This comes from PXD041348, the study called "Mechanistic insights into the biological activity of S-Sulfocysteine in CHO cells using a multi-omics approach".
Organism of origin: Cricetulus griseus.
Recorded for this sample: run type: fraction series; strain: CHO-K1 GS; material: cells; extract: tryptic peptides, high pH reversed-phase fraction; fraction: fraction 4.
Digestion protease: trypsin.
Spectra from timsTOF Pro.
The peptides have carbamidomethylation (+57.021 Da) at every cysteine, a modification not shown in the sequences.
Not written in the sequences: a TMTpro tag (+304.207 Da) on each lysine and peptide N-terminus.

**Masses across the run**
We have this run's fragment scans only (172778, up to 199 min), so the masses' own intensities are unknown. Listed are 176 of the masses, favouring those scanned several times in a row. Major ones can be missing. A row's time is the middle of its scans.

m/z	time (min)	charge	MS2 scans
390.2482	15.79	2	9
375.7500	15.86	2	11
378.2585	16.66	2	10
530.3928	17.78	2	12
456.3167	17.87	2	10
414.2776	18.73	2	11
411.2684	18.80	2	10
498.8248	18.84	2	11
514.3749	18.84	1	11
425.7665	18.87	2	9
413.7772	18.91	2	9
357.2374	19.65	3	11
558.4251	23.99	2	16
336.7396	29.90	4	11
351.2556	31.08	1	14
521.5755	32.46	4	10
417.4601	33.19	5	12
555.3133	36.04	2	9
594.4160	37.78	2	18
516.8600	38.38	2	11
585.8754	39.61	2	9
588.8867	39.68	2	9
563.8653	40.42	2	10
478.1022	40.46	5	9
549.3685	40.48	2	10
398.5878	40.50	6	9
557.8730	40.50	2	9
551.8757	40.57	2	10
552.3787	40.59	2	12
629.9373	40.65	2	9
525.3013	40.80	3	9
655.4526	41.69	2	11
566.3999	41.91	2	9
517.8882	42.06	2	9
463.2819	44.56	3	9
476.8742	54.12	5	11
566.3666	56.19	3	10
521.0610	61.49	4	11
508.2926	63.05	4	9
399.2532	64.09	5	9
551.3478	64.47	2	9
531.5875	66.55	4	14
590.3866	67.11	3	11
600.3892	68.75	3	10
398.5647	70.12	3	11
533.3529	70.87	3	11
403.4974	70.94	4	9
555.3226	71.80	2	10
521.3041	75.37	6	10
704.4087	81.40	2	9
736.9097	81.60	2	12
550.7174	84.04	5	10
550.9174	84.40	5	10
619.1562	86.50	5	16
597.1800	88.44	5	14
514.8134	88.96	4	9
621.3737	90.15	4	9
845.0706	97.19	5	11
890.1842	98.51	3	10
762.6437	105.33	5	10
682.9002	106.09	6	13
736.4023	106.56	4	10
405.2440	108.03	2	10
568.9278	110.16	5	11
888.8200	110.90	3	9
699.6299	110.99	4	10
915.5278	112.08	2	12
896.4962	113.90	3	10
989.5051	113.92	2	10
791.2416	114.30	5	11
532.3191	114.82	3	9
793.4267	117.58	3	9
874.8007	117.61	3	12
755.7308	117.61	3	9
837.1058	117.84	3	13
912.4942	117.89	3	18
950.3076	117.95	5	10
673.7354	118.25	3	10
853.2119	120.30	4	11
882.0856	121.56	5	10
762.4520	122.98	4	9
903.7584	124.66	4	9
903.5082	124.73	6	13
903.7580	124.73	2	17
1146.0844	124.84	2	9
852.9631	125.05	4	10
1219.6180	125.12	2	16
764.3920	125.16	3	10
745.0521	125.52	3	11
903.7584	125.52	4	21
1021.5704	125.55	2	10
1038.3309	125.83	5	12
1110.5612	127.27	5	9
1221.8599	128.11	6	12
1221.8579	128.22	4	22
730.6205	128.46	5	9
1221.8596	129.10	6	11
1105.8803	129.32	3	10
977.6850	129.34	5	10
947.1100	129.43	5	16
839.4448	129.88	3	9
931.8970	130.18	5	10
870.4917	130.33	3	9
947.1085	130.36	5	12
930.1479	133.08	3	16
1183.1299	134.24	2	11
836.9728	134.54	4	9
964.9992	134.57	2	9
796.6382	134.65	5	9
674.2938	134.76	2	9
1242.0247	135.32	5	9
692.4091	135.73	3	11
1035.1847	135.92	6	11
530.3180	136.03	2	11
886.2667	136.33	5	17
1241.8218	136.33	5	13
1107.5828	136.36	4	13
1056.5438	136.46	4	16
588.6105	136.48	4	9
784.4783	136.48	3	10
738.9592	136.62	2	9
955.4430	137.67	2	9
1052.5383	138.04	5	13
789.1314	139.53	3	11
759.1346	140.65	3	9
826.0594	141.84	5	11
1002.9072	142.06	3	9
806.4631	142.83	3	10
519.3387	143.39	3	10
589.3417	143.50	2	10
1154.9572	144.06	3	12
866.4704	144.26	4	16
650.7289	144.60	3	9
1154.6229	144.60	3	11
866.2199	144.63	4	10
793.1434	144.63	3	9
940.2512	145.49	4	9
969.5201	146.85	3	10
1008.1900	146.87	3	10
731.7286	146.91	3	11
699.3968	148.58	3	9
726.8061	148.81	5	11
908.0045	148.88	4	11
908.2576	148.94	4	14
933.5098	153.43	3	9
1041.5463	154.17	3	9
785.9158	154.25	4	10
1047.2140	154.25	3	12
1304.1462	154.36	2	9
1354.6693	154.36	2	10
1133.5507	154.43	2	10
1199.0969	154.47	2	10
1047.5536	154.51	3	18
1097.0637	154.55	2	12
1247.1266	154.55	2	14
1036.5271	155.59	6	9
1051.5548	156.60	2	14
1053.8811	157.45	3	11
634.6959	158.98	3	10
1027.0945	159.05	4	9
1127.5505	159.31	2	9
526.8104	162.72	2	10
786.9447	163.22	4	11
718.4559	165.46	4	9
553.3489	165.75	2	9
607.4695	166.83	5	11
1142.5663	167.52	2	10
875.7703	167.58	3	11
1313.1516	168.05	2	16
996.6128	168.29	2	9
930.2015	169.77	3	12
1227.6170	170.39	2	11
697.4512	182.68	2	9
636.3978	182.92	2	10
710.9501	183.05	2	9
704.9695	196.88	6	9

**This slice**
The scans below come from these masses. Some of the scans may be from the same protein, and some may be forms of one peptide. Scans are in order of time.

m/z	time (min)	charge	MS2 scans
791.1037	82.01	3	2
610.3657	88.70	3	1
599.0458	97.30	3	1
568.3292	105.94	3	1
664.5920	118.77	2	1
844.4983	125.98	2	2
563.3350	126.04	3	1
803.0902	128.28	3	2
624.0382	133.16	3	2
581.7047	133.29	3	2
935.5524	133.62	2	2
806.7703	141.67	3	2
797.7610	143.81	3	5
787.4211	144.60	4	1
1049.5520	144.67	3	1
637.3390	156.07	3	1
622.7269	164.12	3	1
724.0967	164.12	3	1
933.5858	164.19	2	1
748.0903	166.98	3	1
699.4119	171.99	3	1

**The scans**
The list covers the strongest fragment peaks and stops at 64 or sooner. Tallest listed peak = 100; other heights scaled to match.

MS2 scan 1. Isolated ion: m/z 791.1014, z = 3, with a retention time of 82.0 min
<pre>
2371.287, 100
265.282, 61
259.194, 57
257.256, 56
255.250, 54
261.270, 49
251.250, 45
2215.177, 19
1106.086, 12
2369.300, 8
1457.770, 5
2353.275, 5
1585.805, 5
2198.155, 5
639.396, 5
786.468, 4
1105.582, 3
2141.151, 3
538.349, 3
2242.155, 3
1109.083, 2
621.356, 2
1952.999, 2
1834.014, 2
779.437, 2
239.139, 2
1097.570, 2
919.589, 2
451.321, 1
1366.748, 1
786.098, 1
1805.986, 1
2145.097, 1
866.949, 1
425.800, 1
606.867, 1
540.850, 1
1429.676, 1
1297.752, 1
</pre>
What each peak is: b2++ = 425.800 | y1 = 451.321 | y2 = 538.349 | b4++ = 540.850 | y3 = 639.396 | y4 = 786.468 | b9++ = 866.949 | b6 = 1297.752 | b7 = 1457.770 | b8 = 1585.805 | p = 2371.287
First choice: LKTECGCQFTSK [90%]

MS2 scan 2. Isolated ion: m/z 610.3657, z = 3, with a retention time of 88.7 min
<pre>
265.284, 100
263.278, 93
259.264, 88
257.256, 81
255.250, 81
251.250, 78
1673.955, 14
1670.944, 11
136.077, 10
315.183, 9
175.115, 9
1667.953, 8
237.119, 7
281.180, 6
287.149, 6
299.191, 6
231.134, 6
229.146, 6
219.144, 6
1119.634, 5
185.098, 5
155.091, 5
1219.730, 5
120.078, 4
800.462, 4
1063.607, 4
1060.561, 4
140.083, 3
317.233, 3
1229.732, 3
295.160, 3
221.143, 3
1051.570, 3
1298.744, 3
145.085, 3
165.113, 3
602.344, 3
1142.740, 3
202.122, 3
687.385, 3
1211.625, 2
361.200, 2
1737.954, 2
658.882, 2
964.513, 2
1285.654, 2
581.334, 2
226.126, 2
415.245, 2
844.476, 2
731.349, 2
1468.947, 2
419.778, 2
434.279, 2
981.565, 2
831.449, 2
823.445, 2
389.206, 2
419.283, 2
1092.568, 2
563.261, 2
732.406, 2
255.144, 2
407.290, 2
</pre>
What each peak is: immonium Y = 136.077 | y2-NH3 = 255.144 | b6++ = 658.882 | y6 = 687.385 | y7 = 800.462 | y9 = 1092.568 | b5 = 1229.732 | b6-H2O = 1298.744
First choice: KEYLSSLQPR [90%]

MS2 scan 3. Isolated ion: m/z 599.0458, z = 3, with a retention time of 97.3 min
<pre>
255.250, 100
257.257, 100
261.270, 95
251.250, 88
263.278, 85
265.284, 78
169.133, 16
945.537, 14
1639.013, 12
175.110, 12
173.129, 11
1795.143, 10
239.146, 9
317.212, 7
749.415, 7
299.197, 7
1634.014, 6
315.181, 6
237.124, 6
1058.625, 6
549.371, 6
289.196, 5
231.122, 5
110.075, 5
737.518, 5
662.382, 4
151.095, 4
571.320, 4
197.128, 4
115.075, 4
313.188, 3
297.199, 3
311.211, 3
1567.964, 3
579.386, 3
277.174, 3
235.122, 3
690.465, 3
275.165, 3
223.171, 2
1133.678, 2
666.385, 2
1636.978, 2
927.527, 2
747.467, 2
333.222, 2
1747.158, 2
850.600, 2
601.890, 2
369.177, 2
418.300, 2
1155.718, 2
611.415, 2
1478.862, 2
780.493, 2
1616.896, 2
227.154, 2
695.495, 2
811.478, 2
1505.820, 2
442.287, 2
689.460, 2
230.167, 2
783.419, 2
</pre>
What each peak is: b6-H2O++ = 601.890 | y6 = 662.382 | b1 = 737.518 | y7 = 749.415 | b2 = 850.600 | y9-H2O = 927.527 | y9 = 945.537 | y10 = 1058.625
First choice: KLPVSSLSISR [90%]

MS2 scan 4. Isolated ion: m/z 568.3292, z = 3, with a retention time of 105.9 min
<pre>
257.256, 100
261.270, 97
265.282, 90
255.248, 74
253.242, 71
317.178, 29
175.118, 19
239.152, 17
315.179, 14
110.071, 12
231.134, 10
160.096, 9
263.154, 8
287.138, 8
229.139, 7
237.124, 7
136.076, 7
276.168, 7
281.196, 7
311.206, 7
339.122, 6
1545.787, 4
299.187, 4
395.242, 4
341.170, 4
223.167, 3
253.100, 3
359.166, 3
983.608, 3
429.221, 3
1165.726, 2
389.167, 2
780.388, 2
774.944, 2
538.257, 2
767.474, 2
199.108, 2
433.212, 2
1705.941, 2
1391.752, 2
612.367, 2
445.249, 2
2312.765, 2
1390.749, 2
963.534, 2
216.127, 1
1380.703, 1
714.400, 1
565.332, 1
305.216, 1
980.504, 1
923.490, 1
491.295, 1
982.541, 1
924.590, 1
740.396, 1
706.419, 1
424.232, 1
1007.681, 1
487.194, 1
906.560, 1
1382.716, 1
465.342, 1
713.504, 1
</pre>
What each peak is: y1 = 175.118 | y2 = 276.168 | intact tag = 305.216 | b1 = 491.295 | y4 = 538.257 | b6++ = 714.400 | y6 = 780.388 | b2-NH3 = 906.560 | b4 = 1165.726
First choice: WKLEFDTR [90%]

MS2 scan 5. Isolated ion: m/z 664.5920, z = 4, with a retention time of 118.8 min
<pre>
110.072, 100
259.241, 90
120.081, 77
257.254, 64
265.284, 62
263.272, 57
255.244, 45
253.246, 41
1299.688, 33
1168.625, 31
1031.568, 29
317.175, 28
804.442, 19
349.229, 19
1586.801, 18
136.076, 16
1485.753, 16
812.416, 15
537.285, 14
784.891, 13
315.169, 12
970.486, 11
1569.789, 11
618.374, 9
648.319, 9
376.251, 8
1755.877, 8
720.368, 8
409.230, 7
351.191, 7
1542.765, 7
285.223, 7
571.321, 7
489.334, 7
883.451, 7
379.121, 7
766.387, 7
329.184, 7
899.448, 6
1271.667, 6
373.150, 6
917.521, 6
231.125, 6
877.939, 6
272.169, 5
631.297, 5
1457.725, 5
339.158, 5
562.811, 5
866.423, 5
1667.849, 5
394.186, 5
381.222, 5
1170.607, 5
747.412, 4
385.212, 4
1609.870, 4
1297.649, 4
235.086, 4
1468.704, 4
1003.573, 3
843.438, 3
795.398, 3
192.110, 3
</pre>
What each peak is: immonium H = 110.072 | immonium F = 120.081 | y2 = 272.169 | b1 = 376.251 | internal QQH = 394.186 | y3 = 409.230 | b2 = 489.334 | y4 = 537.285 | b3 = 618.374 | y5-NH3 = 648.319 | b4 = 747.412 | b11-H2O++ = 784.891 | b18+++ = 795.398 | b5 = 804.442 | y6 = 812.416 | b12++ = 843.438 | y7-NH3 = 866.423 | b13-H2O++ = 877.939 | y7 = 883.451 | b6 = 917.521 | y8 = 970.486 | a7 = 1003.573 | b7 = 1031.568 | b8 = 1168.625 | y10 = 1170.607 | a9 = 1271.667 | b9 = 1299.688 | b10-NH3 = 1468.704 | b10 = 1485.753 | b11-NH3 = 1569.789 | b11 = 1586.801 | b12-H2O = 1667.849 | b13-NH3 = 1755.877
First choice: AIEEGINHMWTVSAFQQHPR [99%]

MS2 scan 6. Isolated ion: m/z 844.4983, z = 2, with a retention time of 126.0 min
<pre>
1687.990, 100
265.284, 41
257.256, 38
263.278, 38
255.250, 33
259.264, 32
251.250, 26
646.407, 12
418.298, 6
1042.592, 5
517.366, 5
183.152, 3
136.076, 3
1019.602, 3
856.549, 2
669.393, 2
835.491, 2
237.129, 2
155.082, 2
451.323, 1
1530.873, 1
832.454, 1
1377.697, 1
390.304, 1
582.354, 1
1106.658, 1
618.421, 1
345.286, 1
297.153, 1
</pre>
What each peak is: immonium Y = 136.076 | a1 = 390.304 | b1 = 418.298 | y1 = 451.323 | b2 = 517.366 | y2 = 582.354 | a3 = 618.421 | b3 = 646.407 | y3 = 669.393 | y4 = 832.454 | p-H2O++ = 835.491 | b5 = 856.549 | b6 = 1019.602 | y6 = 1042.592 | b7 = 1106.658 | p = 1687.990
First choice: LVEPLYSMK [90%]

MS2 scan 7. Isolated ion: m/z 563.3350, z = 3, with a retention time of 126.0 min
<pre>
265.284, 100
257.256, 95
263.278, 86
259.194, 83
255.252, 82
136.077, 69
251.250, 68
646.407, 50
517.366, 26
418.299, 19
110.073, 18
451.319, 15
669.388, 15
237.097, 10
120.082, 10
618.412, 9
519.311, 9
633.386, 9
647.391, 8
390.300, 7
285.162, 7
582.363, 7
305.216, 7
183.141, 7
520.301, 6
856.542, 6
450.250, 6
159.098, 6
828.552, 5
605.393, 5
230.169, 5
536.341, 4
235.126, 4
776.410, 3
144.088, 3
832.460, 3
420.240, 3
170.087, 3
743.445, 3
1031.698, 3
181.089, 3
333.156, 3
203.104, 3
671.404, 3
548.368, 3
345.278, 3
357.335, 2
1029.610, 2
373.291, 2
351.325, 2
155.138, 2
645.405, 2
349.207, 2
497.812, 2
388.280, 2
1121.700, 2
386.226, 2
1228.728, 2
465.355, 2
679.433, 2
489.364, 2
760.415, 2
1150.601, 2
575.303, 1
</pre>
The same neutral mass as scan 6, in a different charge state and at about the same time. Shared peaks include scan 6's b1, b2, b3, b5, y1, y2, y3 and y4.
What each peak is: immonium Y = 136.077 | intact tag = 305.216 | a1 = 390.300 | b1 = 418.299 | y1 = 451.319 | a2 = 489.364 | b2 = 517.366 | y2 = 582.363 | a3 = 618.412 | b3 = 646.407 | y3 = 669.388 | a5 = 828.552 | y4 = 832.460 | b5 = 856.542
First choice: LVEPLYSMK [99%]

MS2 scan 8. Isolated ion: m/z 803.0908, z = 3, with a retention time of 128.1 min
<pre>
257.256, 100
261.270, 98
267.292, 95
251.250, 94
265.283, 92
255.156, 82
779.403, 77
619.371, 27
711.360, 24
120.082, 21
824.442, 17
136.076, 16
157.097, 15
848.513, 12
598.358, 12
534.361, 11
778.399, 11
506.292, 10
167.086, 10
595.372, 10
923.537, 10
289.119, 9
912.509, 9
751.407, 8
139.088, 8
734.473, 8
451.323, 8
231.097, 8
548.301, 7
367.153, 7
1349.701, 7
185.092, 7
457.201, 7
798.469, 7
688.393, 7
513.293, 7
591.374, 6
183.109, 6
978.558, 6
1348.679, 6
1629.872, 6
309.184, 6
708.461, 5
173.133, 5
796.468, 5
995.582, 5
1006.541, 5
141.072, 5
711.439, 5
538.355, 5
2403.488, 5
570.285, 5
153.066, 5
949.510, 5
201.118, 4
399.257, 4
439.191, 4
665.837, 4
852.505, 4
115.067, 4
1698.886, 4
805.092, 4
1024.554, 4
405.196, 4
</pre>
What each peak is: immonium F = 120.082 | y1 = 451.323 | b2 = 506.292 | a3 = 591.374 | y2 = 598.358 | b3 = 619.371 | y3 = 711.439 | y4-CH4SO = 734.473 | a4 = 751.407 | b4 = 779.403 | y4 = 798.469 | y5-CH4SO = 848.513 | y5 = 912.509 | y6-CH4SO = 995.582 | b10 = 1348.679
First choice: NSLCPSGTNIFNSLM(+15.99)K [99%]
Apparently also in the isolation window: GADYLVTEVENGGSLGSK [z=3] - y2 = 538.355 | b3 = 548.301 | y3 = 595.372 | y4 = 708.461 | b4 = 711.360 | b5 = 824.442 | y6 = 852.505

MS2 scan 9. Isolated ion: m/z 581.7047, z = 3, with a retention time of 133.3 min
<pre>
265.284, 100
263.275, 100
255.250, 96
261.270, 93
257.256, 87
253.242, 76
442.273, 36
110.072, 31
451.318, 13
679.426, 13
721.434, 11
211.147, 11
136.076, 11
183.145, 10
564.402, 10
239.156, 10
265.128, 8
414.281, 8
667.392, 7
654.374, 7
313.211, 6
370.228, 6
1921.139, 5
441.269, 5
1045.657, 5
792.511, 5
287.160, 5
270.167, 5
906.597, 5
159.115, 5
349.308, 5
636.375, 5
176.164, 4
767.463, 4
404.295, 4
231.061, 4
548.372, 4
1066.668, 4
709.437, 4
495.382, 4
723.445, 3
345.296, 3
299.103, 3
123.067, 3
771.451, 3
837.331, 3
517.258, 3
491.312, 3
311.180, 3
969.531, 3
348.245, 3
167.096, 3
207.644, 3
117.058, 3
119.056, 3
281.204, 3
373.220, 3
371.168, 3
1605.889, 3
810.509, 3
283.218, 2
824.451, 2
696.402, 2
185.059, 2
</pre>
What each peak is: immonium H = 110.072 | b2++ = 270.167 | b4++ = 370.228 | a1 = 414.281 | b1 = 442.273 | y1 = 451.318 | y2 = 564.402 | y3 = 679.426 | b4-H2O = 721.434 | y4 = 792.511
First choice: HPLSVLLDLK [99%]

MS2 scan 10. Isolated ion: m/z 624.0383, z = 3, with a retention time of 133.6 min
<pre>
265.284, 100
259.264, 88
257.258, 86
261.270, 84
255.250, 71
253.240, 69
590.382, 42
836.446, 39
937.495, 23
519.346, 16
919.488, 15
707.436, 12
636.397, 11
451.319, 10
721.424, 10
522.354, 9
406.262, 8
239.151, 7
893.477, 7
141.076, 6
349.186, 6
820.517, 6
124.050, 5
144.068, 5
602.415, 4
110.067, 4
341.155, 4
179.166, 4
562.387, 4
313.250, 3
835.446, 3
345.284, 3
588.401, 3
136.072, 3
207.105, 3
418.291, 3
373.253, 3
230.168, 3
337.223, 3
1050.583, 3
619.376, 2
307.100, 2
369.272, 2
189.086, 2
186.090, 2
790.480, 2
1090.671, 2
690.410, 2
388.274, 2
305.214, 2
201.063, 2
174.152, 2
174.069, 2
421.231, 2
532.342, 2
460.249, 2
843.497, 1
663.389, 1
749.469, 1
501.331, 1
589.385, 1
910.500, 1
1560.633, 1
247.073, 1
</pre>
What each peak is: intact tag = 305.214 | b1 = 406.262 | y1 = 451.319 | b2-H2O = 501.331 | b2 = 519.346 | y2 = 522.354 | a3 = 562.387 | b3 = 590.382 | y3-NH3 = 619.376 | y3 = 636.397 | y4-NH3 = 690.410 | y4 = 707.436 | b4 = 721.424 | y5 = 820.517 | b5 = 836.446 | b6-H2O = 919.488 | b6 = 937.495 | b7 = 1050.583
First choice: TLAMDTILANAK [99%]

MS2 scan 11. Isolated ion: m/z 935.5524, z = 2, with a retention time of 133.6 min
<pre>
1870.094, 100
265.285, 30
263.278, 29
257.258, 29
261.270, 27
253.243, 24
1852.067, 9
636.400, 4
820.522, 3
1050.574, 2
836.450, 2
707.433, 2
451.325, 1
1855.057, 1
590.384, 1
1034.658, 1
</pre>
Same neutral mass as scan 10, in a different charge state and at about the same time. Recurring here: that scan's b3, b5, b7, y1, y3, y4 and y5.
What each peak is: y1 = 451.325 | b3 = 590.384 | y3 = 636.400 | y4 = 707.433 | y5 = 820.522 | b5 = 836.450 | y7 = 1034.658 | b7 = 1050.574 | p = 1870.094
First choice: TLAMDTILANAK [90%]

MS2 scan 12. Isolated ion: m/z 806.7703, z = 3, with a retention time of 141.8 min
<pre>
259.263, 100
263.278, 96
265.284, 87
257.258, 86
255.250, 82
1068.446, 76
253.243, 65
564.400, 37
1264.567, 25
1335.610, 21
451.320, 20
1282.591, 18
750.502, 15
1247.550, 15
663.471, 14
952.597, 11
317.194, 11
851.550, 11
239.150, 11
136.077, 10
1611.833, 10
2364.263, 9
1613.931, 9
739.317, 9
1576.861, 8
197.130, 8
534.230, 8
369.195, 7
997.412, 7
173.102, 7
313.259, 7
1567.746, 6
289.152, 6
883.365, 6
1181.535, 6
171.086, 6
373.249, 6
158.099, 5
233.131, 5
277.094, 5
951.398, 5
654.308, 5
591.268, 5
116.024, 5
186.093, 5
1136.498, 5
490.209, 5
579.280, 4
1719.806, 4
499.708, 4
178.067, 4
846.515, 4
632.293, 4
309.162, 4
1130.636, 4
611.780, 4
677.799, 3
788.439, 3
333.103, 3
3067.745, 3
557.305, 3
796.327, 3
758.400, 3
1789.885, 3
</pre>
What each peak is: y1 = 451.320 | y2 = 564.400 | b2 = 579.280 | y3 = 663.471 | b3 = 739.317 | y4 = 750.502 | b4 = 796.327 | y5 = 851.550 | b5 = 883.365 | y6 = 952.597 | b6 = 997.412 | b7 = 1068.446 | b8 = 1181.535 | b9-H2O = 1264.567 | b9 = 1282.591 | b10-H2O = 1335.610 | b12 = 1567.746
First choice: NCCGSNALTALTTSVLK [99%]

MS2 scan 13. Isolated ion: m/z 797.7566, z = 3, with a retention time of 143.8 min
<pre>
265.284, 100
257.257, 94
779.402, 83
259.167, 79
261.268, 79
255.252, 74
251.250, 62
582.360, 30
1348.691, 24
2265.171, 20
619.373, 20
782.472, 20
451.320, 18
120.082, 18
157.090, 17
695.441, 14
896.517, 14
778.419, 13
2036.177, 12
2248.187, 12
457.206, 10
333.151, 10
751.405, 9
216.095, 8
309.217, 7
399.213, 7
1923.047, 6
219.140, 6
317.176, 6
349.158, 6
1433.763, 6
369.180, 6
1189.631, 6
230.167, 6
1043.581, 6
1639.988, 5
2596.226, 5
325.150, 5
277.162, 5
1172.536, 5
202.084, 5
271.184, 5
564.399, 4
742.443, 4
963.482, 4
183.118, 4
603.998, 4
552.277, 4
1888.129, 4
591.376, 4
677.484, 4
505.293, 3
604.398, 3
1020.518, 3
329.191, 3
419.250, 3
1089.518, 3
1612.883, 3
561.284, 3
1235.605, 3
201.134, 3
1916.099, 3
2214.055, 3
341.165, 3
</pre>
Relative to scan 8, this peptide measures about 16.00 Da lighter. Recurring here: that scan's b3, b4, b10 and y1. Moved by the same mass: scan 8's y2 to 582.360, y3 to 695.441, y4 to 782.472, y5 to 896.517.
What each peak is: immonium F = 120.082 | b1 = 419.250 | y1 = 451.320 | internal PSGTN = 457.206 | y2 = 582.360 | a3 = 591.376 | b3 = 619.373 | y3 = 695.441 | a4 = 751.405 | b4 = 779.402 | y4 = 782.472 | y5 = 896.517 | b6 = 963.482 | b7 = 1020.518 | y6 = 1043.581 | b9 = 1235.605 | b10 = 1348.691 | y12 = 1612.883
First choice: NSLCPSGTNIFNSLMK [99%]

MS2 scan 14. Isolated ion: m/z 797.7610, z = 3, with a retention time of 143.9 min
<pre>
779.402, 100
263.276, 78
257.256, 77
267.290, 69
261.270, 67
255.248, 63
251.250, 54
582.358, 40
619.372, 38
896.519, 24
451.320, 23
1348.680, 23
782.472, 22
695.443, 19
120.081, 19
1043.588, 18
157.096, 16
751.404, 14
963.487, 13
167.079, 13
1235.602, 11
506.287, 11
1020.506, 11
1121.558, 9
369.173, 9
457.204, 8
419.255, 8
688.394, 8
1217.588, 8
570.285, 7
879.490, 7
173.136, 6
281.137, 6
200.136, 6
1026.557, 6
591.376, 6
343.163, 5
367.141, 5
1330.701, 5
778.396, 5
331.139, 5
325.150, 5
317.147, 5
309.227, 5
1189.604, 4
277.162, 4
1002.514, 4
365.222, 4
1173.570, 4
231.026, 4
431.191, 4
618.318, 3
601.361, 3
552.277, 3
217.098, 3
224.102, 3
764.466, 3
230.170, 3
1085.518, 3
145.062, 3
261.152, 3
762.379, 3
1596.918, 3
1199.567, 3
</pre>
The same precursor as scan 13 and at about the same time. Shared peaks include that scan's b9, b10, y1, y2, y3, y4, y5 and y6.
What each peak is: immonium F = 120.081 | internal SG = 145.062 | internal PSGT = 343.163 | b1 = 419.255 | y1 = 451.320 | internal PSGTN = 457.204 | b2 = 506.287 | internal PSGTNI = 570.285 | y2 = 582.358 | a3 = 591.376 | b3-H2O = 601.361 | b3 = 619.372 | y3 = 695.443 | a4 = 751.404 | b4-NH3 = 762.379 | y4-H2O = 764.466 | b4 = 779.402 | y4 = 782.472 | y5-NH3 = 879.490 | y5 = 896.519 | b6 = 963.487 | b7 = 1020.506 | y6-NH3 = 1026.557 | y6 = 1043.588 | b8 = 1121.558 | b9-H2O = 1217.588 | b9 = 1235.602 | b10 = 1348.680
First choice: NSLCPSGTNIFNSLMK [99%]

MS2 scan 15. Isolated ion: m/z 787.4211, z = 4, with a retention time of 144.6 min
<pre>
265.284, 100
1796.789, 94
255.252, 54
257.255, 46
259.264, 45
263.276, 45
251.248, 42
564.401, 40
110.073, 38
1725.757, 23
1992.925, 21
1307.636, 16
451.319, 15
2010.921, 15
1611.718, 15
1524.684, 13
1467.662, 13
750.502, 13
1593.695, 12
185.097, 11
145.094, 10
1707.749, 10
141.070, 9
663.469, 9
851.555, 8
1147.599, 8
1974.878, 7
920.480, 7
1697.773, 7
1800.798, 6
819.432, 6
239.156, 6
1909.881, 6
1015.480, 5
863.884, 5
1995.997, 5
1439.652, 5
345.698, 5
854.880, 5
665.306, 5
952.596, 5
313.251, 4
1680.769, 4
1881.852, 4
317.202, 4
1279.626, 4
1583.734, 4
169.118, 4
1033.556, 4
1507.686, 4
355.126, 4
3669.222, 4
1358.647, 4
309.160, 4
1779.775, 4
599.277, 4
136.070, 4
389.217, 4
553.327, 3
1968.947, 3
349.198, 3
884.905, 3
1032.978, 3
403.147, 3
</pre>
Relative to scan 12, the neutral mass is about 728.37 Da heavier. Recurring here: scan 12's y1, y2, y3, y4, y5 and y6. Shifted by that mass: scan 12's b2 to 1307.636 (b8 here), b3 to 1467.662 (b9 here), b4 to 1524.684 (b10 here), b5 to 1611.718 (b11 here), b6 to 1725.757 (b12 here).
What each peak is: immonium H = 110.073 | b3++ = 345.698 | y1 = 451.319 | b2 = 553.327 | y2 = 564.401 | y3 = 663.469 | y4 = 750.502 | b4 = 819.432 | y5 = 851.555 | b12-NH3++ = 854.880 | b5 = 920.480 | y6 = 952.596 | b16-NH3++ = 1032.978 | b6 = 1033.556 | b7 = 1147.599 | b8 = 1307.636 | b9 = 1467.662 | b10 = 1524.684 | b11-H2O = 1593.695 | b11 = 1611.718 | a12 = 1697.773 | b12-H2O = 1707.749 | b12 = 1725.757 | b13-NH3 = 1779.775 | b13 = 1796.789 | b14 = 1909.881 | b15-H2O = 1992.925 | b15 = 2010.921
First choice: TFHETLNCCGSNALTALTTSVLK [99%]

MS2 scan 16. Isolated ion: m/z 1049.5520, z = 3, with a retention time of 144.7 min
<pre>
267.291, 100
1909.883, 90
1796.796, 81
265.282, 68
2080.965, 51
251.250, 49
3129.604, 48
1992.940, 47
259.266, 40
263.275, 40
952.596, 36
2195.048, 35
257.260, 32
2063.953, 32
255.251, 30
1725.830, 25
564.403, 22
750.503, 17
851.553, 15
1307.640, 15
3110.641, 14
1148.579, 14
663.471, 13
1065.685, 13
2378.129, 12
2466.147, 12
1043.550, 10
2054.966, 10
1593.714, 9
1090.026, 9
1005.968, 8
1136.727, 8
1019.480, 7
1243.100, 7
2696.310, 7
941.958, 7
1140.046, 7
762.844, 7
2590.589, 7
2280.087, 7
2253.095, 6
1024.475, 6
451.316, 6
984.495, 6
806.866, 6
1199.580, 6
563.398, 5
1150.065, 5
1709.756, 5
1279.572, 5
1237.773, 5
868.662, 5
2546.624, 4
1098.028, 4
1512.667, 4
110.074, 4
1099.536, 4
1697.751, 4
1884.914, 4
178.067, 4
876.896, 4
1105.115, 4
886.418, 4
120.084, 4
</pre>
Same neutral mass as scan 15, in a different charge state and at about the same time. Recurring here: scan 15's b13, b14, y1, y2, y3, y4, y5 and y6.
What each peak is: y1 = 451.316 | y2 = 564.403 | y3 = 663.471 | y4 = 750.503 | b10++ = 762.844 | y5 = 851.553 | y6 = 952.596 | b15++ = 1005.968 | p-H2O+++ = 1043.550 | y7 = 1065.685 | b17++ = 1098.028 | y8 = 1136.727 | b18-NH3++ = 1140.046 | y9 = 1237.773 | b8 = 1307.640 | b11-H2O = 1593.714 | b13 = 1796.796 | b14 = 1909.883 | b15-H2O = 1992.940 | b16-H2O = 2063.953 | b17 = 2195.048 | b20-H2O = 2466.147 | b22 = 2696.310
First choice: TFHETLNCCGSNALTALTTSVLK [99%]

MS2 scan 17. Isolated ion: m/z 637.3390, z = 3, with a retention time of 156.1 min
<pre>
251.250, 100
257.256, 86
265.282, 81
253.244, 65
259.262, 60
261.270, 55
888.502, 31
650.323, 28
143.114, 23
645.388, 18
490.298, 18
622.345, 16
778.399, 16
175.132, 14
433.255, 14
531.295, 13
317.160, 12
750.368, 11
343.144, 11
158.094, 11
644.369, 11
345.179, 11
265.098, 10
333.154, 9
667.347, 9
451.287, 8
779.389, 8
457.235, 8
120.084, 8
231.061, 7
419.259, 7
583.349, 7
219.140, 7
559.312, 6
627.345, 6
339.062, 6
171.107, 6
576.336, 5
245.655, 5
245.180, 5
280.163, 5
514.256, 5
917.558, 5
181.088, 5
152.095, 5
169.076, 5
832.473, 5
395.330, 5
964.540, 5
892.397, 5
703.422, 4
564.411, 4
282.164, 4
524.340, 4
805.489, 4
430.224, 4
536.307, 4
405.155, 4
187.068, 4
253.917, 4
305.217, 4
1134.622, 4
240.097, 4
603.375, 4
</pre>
What each peak is: y1-NH3 = 158.094 | intact tag = 305.217 | b1 = 419.259 | y4-NH3 = 457.235 | b2 = 490.298 | y5-NH3 = 514.256 | y5 = 531.295 | a3 = 622.345 | y6-NH3 = 627.345 | y6 = 644.369 | b3 = 650.323 | b4 = 778.399 | y8 = 888.502 | b5-NH3 = 892.397
First choice: NACQMLMILGLEGR [99%]

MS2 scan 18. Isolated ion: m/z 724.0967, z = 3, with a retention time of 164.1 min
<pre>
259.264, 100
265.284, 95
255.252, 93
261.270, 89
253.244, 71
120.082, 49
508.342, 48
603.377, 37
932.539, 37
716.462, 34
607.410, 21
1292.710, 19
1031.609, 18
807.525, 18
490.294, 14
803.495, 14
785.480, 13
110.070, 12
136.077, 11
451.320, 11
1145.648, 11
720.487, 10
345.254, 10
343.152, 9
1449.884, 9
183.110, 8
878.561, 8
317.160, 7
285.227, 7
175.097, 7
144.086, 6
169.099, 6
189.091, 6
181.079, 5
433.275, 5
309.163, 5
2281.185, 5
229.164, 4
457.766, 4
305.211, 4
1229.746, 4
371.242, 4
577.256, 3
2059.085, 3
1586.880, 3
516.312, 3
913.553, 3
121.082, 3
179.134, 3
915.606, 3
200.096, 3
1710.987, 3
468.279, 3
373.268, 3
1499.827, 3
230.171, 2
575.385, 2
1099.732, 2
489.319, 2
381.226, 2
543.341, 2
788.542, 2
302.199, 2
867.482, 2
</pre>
What each peak is: immonium F = 120.082 | b1 = 433.275 | y1 = 451.320 | b2 = 490.294 | y2 = 508.342 | a3 = 575.385 | b3 = 603.377 | y3 = 607.410 | b4 = 716.462 | y4 = 720.487 | b5-H2O = 785.480 | b5 = 803.495 | y5 = 807.525 | y6 = 878.561 | b6 = 932.539 | b7 = 1031.609 | b8 = 1145.648 | b9 = 1292.710
First choice: QGLLSEVNFASLVGK [99%]

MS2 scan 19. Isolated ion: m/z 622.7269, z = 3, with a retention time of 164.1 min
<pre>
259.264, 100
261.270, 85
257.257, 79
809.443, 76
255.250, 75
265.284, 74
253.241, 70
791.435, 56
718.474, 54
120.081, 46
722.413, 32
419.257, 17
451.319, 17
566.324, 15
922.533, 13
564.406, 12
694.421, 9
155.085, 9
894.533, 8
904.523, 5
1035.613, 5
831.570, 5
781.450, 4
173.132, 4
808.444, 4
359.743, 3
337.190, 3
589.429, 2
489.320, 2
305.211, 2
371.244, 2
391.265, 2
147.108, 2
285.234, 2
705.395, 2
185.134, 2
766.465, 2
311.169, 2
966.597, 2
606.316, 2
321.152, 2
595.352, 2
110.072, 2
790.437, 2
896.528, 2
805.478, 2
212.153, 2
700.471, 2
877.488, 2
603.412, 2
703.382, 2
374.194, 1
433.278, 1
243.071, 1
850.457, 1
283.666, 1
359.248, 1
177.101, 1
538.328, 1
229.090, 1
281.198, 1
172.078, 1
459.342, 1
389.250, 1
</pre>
What each peak is: immonium F = 120.081 | intact tag = 305.211 | y4++ = 359.743 | a1 = 391.265 | b1 = 419.257 | y1 = 451.319 | a2 = 538.328 | y2 = 564.406 | b2 = 566.324 | a3 = 595.352 | y3-H2O = 603.412 | b3-NH3 = 606.316 | a4 = 694.421 | y4-H2O = 700.471 | b4-NH3 = 705.395 | y4 = 718.474 | b4 = 722.413 | a5 = 781.450 | b5-H2O = 791.435 | b5 = 809.443 | y5 = 831.570 | a6 = 894.533 | b6-H2O = 904.523 | b6 = 922.533 | b7 = 1035.613
First choice: NFGVSLLLPGLK [99%]

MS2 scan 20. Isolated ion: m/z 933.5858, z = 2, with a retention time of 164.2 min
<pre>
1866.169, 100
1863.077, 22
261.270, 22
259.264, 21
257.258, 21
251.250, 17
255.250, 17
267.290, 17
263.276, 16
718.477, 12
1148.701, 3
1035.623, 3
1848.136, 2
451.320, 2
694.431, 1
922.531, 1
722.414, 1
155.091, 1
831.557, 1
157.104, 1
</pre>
Same neutral mass as scan 19, in a different charge state and at about the same time. The peaks in common include that scan's b4, b6, b7, y1, y4 and y5.
What each peak is: y1 = 451.320 | y4 = 718.477 | b4 = 722.414 | y5 = 831.557 | b6 = 922.531 | b7 = 1035.623 | b8 = 1148.701 | p = 1866.169
First choice: NFGVSLLLPGLK [90%]

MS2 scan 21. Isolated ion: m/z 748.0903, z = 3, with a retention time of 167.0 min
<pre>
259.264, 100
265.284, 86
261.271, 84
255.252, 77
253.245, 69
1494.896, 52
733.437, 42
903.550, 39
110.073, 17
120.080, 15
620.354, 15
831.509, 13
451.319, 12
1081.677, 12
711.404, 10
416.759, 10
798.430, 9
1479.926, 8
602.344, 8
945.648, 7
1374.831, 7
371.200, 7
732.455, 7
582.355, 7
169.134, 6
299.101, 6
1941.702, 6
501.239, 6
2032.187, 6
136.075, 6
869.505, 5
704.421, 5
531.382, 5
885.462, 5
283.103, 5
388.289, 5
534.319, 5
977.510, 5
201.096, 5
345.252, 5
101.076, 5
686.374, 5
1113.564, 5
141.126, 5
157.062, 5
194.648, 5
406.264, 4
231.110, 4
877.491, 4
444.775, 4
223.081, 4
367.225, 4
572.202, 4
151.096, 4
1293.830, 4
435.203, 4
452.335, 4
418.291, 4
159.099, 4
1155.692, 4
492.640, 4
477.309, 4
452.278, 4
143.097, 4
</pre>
What each peak is: y1 = 451.319 | y2 = 582.355 | b3-H2O = 602.344 | b3 = 620.354 | y3 = 711.404 | b4 = 733.437 | y4 = 798.430 | y5 = 885.462 | b6 = 903.550 | y7 = 1113.564
First choice: VESLVALLNNSSEMK [99%]

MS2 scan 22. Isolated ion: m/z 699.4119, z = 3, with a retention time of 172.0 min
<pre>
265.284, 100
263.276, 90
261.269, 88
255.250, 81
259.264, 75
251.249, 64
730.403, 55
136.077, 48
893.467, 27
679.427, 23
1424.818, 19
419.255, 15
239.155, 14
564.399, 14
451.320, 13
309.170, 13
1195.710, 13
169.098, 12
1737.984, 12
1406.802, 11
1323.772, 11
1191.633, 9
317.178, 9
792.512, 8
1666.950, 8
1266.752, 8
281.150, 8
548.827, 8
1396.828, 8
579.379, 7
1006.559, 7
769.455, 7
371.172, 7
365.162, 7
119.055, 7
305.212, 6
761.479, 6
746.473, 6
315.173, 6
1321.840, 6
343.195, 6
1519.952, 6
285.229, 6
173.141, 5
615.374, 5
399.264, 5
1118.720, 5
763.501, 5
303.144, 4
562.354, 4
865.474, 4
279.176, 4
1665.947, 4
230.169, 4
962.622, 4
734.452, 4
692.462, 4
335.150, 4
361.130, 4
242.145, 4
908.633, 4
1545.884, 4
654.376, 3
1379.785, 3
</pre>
What each peak is: immonium Y = 136.077 | intact tag = 305.212 | b1 = 419.255 | y1 = 451.320 | y2 = 564.399 | b3 = 615.374 | y3 = 679.427 | b4 = 730.403 | y4 = 792.512 | a5 = 865.474 | b5 = 893.467 | y6 = 962.622 | b6 = 1006.559 | b8 = 1191.633
First choice: NPVDYIQGLLDLK [99%]

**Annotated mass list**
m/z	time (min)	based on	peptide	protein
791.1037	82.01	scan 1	LKTECGCQFTSK	Cul3
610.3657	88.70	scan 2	KEYLSSLQPR	Thoc5
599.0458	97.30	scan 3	KLPVSSLSISR	Mrps27
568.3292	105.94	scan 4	WKLEFDTR	Ndufs4
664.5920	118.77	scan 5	AIEEGINHMWTVSAFQQHPR	Gnpda2
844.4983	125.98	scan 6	LVEPLYSMK	Gnpda2
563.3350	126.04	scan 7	LVEPLYSMK	Gnpda2
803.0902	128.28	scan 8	NSLCPSGTNIFNSLM(+15.99)K	Cd81
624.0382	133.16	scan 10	TLAMDTILANAK	Gnpda2
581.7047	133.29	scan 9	HPLSVLLDLK	Thoc5
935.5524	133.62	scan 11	TLAMDTILANAK	Gnpda2
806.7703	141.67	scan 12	NCCGSNALTALTTSVLK	Cd81
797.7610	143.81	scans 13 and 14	NSLCPSGTNIFNSLMK	Cd81
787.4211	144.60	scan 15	TFHETLNCCGSNALTALTTSVLK	Cd81
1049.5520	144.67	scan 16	TFHETLNCCGSNALTALTTSVLK	Cd81
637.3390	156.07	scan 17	NACQMLMILGLEGR	Cul3
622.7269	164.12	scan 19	NFGVSLLLPGLK	Mrps27
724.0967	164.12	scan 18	QGLLSEVNFASLVGK	Med24
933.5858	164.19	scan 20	NFGVSLLLPGLK	Mrps27
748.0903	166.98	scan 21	VESLVALLNNSSEMK	Med24
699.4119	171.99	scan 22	NPVDYIQGLLDLK	Cul3

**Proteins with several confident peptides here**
- Scans 1, 17 and 22: 3 peptides of Cullin-3 (Cul3, A0A8C2MSD2). These scans cover residues 185-198, 337-349 and 458-469 of its 768 residues.
- Scans 2 and 9: 2 peptides of THO complex 5 (Thoc5, G3HP10). These scans cover residues 223-232 and 344-353 of its 683 residues.
- Scans 3, 19 and 20: 2 peptides of Small ribosomal subunit protein mS27 (Mrps27, G3HIT8). These scans cover residues 64-74 and 203-214 of its 415 residues.
- Scans 5, 6, 7, 10 and 11: 3 peptides of Glucosamine-6-phosphate isomerase (Gnpda2, A0A061IKH1). These scans cover residues 161-172, 215-234 and 265-273 of its 276 residues.
- Scans 8, 12, 13, 14, 15 and 16: 3 peptides of Tetraspanin (Cd81, G3HXZ3). These scans cover residues 149-187 of its 236 residues.
- Scans 18 and 21: 2 peptides of Mediator of RNA polymerase II transcription subunit 24 (Med24, A0A8C2M7R5). These scans cover residues 389-403 and 571-585 of its 1006 residues.